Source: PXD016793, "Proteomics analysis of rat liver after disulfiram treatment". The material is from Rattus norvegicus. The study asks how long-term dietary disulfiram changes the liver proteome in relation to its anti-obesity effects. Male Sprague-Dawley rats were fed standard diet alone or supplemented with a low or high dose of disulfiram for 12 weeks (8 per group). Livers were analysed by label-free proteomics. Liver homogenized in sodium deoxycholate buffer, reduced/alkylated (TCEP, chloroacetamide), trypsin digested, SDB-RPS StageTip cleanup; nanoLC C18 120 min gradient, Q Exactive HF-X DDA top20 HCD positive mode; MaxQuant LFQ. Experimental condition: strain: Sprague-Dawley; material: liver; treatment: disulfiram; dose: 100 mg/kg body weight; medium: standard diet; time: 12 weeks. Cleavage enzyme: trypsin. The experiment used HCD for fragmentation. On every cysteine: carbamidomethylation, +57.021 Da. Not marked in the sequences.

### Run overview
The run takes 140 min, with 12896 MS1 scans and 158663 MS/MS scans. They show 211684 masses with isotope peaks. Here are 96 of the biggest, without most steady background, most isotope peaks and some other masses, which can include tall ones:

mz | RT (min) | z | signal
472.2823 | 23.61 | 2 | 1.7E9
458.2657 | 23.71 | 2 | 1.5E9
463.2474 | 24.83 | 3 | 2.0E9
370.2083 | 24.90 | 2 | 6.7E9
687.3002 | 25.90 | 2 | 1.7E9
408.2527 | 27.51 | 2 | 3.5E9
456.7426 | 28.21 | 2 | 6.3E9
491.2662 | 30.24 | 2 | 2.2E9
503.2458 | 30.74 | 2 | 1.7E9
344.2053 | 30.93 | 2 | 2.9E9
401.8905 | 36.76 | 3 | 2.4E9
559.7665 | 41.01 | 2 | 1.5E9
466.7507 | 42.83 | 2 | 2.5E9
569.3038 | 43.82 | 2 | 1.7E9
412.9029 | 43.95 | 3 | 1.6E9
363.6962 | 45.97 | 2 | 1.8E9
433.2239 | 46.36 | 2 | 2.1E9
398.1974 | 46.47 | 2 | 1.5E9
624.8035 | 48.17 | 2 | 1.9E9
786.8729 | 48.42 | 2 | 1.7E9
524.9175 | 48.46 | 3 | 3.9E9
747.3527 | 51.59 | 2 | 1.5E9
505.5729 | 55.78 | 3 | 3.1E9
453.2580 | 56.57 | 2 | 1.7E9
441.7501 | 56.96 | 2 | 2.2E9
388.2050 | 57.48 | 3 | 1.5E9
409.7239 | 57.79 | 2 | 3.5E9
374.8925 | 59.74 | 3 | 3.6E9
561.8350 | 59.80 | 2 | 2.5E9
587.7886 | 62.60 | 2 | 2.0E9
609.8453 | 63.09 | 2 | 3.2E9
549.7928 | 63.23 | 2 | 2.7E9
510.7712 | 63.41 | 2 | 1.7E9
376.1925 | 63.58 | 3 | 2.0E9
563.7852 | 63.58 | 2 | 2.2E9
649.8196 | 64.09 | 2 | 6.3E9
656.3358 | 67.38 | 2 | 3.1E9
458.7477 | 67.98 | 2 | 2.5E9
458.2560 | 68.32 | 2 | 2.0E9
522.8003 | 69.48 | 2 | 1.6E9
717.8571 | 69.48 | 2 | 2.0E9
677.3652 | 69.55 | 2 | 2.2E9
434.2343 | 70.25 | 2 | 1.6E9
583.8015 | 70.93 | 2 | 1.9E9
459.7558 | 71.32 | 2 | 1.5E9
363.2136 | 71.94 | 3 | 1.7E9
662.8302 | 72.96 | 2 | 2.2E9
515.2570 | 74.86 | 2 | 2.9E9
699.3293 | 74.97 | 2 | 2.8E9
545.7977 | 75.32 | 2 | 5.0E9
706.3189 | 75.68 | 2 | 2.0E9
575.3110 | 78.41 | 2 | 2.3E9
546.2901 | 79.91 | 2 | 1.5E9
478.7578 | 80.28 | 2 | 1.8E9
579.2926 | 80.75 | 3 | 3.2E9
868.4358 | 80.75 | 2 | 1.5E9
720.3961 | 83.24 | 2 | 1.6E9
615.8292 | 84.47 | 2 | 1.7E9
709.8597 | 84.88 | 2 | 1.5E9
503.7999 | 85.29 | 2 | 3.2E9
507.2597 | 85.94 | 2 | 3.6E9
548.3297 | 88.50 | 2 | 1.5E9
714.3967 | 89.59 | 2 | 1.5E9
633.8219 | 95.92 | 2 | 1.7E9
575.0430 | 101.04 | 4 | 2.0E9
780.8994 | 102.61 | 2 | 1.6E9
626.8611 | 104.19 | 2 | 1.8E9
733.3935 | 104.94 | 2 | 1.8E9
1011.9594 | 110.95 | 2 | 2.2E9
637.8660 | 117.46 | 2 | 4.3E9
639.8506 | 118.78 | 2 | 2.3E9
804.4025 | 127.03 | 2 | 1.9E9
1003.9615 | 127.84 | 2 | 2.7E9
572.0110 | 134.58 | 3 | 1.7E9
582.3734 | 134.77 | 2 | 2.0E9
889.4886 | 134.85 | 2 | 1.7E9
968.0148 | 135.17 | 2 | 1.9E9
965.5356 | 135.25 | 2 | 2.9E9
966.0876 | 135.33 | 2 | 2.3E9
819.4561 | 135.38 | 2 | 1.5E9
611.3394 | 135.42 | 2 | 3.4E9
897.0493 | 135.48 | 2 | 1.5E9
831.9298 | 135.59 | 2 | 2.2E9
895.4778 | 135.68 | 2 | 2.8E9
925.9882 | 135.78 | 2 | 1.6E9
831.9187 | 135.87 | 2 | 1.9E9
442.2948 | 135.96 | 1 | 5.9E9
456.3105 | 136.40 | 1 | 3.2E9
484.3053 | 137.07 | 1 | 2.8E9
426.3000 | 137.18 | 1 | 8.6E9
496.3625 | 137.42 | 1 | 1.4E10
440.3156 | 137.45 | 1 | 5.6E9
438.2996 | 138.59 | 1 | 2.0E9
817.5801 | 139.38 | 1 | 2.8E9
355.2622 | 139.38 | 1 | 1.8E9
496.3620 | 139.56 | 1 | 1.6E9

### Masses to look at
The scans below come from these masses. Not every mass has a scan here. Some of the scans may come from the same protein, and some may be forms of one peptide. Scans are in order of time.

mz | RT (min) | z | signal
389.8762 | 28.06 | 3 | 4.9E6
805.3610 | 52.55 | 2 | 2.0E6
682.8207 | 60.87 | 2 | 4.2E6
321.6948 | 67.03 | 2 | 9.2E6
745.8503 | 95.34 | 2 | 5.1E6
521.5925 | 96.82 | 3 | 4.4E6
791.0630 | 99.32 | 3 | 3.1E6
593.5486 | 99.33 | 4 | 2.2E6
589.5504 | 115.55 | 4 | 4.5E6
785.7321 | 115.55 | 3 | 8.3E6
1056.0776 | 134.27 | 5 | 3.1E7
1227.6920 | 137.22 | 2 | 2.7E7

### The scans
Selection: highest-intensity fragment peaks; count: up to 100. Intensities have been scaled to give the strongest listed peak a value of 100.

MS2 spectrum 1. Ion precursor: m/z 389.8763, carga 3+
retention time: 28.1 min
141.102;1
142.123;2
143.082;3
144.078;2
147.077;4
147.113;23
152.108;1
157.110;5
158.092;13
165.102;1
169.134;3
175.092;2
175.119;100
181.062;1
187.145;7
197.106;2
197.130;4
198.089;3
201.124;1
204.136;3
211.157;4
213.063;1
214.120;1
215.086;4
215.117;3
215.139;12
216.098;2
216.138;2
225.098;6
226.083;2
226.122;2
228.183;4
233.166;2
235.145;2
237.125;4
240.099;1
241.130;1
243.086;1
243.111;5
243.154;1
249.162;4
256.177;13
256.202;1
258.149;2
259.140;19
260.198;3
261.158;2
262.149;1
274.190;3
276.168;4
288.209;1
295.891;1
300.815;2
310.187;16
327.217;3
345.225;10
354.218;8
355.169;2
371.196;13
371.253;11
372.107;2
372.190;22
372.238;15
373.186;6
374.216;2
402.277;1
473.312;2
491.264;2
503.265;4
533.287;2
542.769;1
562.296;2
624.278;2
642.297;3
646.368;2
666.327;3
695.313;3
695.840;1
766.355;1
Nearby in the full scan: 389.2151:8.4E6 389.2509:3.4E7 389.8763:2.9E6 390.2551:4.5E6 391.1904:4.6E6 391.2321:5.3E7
Interpreted peaks: b2 143.082, y1 147.113, y2 260.198, y4 402.277, y5 473.312, b6 624.278, b7 695.313, b8 766.355
Sequences that fit:
* AASHEQAAAALK - low, 55%

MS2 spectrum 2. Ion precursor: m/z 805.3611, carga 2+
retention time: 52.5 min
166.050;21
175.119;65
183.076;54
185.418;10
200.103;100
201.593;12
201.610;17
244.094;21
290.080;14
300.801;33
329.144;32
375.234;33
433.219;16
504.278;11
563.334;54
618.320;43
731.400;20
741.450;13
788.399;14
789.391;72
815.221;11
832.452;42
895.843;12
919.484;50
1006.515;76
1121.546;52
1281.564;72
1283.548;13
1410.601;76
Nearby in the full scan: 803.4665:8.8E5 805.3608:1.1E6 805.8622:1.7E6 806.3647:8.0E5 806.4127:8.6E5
Interpreted peaks: y1 175.119, b2-NH3 183.076, b2 200.103, internal NE 244.094, internal EC 290.080, b3 329.144, y3 375.234, y4 504.278, y5 618.320, y6 731.400, y7 832.452, y8 919.484, y9 1006.515, y10 1121.546, y11 1281.564, y12 1410.601
Sequences that fit:
* AQECDSSTLNESIR - very high, 99%

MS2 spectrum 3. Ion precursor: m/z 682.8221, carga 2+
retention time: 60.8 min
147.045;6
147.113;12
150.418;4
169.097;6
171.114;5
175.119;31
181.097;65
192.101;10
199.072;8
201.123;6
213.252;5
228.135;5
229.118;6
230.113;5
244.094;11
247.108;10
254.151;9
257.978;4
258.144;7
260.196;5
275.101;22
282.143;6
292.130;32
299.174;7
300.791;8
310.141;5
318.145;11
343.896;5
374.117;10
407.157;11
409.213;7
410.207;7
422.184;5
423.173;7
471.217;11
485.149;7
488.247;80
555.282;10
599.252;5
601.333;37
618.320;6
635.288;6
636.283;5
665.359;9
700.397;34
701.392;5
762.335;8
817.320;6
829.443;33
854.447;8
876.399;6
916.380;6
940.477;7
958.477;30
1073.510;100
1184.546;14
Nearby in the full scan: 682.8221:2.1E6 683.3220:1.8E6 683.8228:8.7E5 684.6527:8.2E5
Interpreted peaks: y1 175.119, internal EV-CO 201.123, internal EV 229.118, internal QD 244.094, b2-NH3 275.101, b2 292.130, internal DEE 374.117, b3 407.157, y4-NH3 471.217, y4 488.247, y5 601.333, y6 700.397, y7 829.443, y8-H2O 940.477, y8 958.477, y9 1073.510, y10-NH3 1184.546
Sequences that fit:
* YQDEEVLPSER - very high, 99%

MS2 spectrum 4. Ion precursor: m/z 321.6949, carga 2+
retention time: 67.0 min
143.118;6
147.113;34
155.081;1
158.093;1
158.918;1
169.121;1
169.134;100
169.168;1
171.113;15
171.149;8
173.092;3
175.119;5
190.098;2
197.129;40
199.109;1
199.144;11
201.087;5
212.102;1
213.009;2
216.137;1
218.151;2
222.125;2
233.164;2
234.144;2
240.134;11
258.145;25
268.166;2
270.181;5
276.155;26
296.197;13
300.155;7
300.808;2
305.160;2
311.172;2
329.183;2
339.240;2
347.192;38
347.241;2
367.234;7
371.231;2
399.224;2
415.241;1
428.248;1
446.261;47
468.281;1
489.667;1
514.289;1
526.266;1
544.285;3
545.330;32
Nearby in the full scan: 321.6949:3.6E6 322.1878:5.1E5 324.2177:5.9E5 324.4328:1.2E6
Interpreted peaks: a2 143.118, b2 171.113, y3-H2O 258.145, b3 268.166, y3 276.155, a4 339.240, b4 367.234
Sequences that fit:
* GLPVSLG - low, 45%
* GIPVSLG - very low, 15%

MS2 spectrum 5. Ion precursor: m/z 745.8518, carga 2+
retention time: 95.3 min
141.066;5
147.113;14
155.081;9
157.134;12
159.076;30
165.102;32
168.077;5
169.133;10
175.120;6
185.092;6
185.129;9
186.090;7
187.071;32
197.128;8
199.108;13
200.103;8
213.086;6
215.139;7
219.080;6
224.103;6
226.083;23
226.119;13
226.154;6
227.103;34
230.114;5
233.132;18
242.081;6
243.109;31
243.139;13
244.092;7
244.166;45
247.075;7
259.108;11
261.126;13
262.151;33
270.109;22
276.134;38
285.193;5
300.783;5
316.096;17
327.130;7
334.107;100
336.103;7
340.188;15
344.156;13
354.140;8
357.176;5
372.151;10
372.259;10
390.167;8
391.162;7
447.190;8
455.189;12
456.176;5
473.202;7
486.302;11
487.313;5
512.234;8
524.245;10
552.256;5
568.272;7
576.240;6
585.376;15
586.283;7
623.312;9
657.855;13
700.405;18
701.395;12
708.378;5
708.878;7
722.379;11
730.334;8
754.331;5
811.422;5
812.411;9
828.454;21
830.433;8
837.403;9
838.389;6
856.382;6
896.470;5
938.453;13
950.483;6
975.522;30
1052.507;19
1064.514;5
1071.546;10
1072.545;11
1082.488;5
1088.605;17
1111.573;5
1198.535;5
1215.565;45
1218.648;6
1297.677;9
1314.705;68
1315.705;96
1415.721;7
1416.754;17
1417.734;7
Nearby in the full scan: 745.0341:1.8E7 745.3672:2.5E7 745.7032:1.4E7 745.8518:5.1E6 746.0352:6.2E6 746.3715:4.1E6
Interpreted peaks: y1 175.120, b2-NH3 259.108, y2 262.151, b2 276.134, y4 524.245, y5 623.312, y6 722.379, y7 837.403, y8 938.453, y9 1052.507, y10-NH3 1198.535, y10 1215.565
Sequences that fit:
* FQYNTDVVFDSR - high, 90%
Looks chimeric with: DAM[Oxidation]LENQTPELFQDVNKPK/3 at m/z 745.03, with y1 147.113, b2 187.071, y2 244.166, b3 334.107, y3 372.259, b4 447.190, y4 486.302, y7 828.454, y8 975.522, y9 1088.605, y11 1314.705

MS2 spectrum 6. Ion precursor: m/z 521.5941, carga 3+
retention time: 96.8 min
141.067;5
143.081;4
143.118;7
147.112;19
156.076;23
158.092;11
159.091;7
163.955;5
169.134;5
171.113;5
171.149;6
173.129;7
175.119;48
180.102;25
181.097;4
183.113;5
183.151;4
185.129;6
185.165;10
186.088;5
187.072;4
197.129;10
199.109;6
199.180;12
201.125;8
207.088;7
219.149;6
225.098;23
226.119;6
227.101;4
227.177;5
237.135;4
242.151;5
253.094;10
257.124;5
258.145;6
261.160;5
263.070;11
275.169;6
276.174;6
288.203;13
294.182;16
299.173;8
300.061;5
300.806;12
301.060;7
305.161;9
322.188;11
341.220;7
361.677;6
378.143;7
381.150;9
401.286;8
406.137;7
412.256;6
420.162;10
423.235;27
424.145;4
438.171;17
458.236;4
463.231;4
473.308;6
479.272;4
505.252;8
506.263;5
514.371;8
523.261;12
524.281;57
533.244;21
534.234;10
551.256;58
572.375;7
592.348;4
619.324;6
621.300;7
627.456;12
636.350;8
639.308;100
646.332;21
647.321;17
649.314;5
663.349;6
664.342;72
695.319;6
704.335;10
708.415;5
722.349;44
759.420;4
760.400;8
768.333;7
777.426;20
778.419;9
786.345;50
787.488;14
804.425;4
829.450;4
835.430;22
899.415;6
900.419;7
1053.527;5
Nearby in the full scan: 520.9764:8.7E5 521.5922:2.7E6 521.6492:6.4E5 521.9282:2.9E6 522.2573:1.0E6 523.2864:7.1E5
Interpreted peaks: y1-NH3 158.092, y1 175.119, b2 242.151, b3 299.173, b6-H2O 621.300, b6 639.308, y5-H2O 646.332, y5-NH3 647.321, y5 664.342, b7-CH4SO 722.349, y6-H2O 759.420, y6-NH3 760.400, b7-H2O 768.333, y6 777.426, b7 786.345, b8-CH4SO 835.430, b8 899.415, b8 13C 900.419
Sequences that fit:
* QLGDPQM[Oxidation]LM[Oxidation]KDVR - high, 95%

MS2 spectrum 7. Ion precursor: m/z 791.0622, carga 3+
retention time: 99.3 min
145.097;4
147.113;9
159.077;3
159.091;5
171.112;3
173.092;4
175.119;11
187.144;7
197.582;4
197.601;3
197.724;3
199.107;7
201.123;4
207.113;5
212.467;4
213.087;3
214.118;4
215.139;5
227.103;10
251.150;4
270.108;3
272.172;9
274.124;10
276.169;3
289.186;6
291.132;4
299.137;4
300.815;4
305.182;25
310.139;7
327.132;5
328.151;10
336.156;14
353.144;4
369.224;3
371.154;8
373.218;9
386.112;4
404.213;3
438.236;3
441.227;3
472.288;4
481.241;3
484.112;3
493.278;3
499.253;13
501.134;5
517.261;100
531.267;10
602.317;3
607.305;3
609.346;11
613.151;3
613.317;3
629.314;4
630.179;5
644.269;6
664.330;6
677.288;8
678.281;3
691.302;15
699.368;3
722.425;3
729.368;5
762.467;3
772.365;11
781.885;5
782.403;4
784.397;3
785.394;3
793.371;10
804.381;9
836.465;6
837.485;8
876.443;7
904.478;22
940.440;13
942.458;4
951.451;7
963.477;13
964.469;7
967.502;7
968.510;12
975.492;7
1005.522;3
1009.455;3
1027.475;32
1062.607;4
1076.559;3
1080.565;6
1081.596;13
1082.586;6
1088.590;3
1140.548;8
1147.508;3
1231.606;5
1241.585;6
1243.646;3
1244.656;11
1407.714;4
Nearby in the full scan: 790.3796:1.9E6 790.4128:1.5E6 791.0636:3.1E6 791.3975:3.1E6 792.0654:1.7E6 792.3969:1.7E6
Interpreted peaks: y3++ 145.097, y1 147.113, y2-NH3 201.123, b2 276.169, y3 289.186, internal PET-H2O 310.139, internal PET 328.151, y4 404.213, b10-H2O++ 607.305, y6 664.330, y14-H2O++ 781.885, prec-NH3+++ 785.394, y7 793.371, y8-CH4SO 876.443, b7 904.478, y8 940.440, y9-CH4SO 963.477, y9-H2O 1009.455, y9 1027.475, y10-CH4SO 1076.559, y10 1140.548, b10 1231.606
Sequences that fit:
* FKKEEEIPETISFEM[Oxidation]LDAAK - very high, 99%

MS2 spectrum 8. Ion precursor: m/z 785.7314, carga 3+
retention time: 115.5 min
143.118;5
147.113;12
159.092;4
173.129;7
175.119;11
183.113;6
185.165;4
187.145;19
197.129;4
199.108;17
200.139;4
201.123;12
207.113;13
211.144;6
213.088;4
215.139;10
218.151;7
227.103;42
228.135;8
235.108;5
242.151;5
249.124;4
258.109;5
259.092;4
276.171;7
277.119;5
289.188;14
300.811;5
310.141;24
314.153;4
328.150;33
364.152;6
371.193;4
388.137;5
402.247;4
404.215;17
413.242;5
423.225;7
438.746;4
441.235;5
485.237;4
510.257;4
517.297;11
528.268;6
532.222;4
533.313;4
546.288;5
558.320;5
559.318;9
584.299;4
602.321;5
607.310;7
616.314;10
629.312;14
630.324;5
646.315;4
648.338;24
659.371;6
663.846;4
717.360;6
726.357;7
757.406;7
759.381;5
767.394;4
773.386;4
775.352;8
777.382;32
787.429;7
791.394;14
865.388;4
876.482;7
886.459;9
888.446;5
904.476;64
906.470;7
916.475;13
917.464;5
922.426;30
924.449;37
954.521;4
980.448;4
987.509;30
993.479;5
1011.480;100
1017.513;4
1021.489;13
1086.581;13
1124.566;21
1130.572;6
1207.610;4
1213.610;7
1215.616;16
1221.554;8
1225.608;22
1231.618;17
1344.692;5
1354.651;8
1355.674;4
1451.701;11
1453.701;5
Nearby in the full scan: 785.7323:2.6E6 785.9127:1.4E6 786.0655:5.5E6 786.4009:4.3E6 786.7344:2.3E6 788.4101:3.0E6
Against scan 7, this peptide measures about 15.99 Da lighter. The peaks in common include that scan's b2, b7, b10, y1, y3 and y4. Moved by the same mass: scan 7's y6 to 648.338, y7 to 777.382, y8 to 924.449, y9 to 1011.480, y10 to 1124.566.
Interpreted peaks: y1 147.113, internal TI-CO 187.145, internal TI-H2O 197.129, internal PE-CO 199.108, y2-H2O 200.139, y2-NH3 201.123, internal SF-CO 207.113, internal IP 211.144, internal TI 215.139, y2 218.151, internal PE 227.103, internal SF 235.108, internal FE-CO 249.124, internal DAA 258.109, internal EE 259.092, b2 276.171, internal FE 277.119, y3 289.188, internal PET-H2O 310.141, internal PET 328.150, internal SFE 364.152, internal LDAA 371.193, internal EEE 388.137, y4 404.215, internal IPET 441.235, y5 517.297, internal PETIS 528.268, b4 533.313, b10-H2O++ 607.310, b10++ 616.314, y6-H2O 630.324, y6 648.338, b11-H2O++ 663.846, y13-H2O++ 717.360, y13++ 726.357, b6-H2O 773.386, y7 777.382, b6 791.394, a7 876.482, b7-H2O 886.459, b7 904.476, y8 924.449, y9-H2O 993.479, y9 1011.480, y10 1124.566, b9 1130.572, y11-H2O 1207.610, b10-H2O 1213.610, y11 1225.608, b10 1231.618, b11 1344.692, y12 1354.651, y13 1451.701
Sequences that fit:
* FKKEEEIPETISFEMLDAAK - very high, 99%

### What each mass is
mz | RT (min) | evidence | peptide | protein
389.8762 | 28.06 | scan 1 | AASHEQAAAALK (uncertain) | Dlg1, if the peptide is right
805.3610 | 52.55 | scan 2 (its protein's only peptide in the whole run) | AQECDSSTLNESIR | Yipf6 (rests on one peptide)
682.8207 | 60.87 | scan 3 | YQDEEVLPSER | Dlg1
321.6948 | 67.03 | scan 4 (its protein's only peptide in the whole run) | GLPVSLG (only a guess) | Nup35, if the peptide is right (rests on one peptide)
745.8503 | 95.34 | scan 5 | FQYNTDVVFDSR | Vnn1
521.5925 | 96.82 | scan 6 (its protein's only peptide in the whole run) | QLGDPQM[Oxidation]LM[Oxidation]KDVR | Beta-galactosidase (Q71SH2) (rests on one peptide)
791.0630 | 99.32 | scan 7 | FKKEEEIPETISFEM[Oxidation]LDAAK | Fam162a
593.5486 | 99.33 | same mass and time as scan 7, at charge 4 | FKKEEEIPETISFEM[Oxidation]LDAAK | Fam162a
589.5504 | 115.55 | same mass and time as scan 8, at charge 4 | FKKEEEIPETISFEMLDAAK | Fam162a
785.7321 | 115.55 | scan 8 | FKKEEEIPETISFEMLDAAK | Fam162a
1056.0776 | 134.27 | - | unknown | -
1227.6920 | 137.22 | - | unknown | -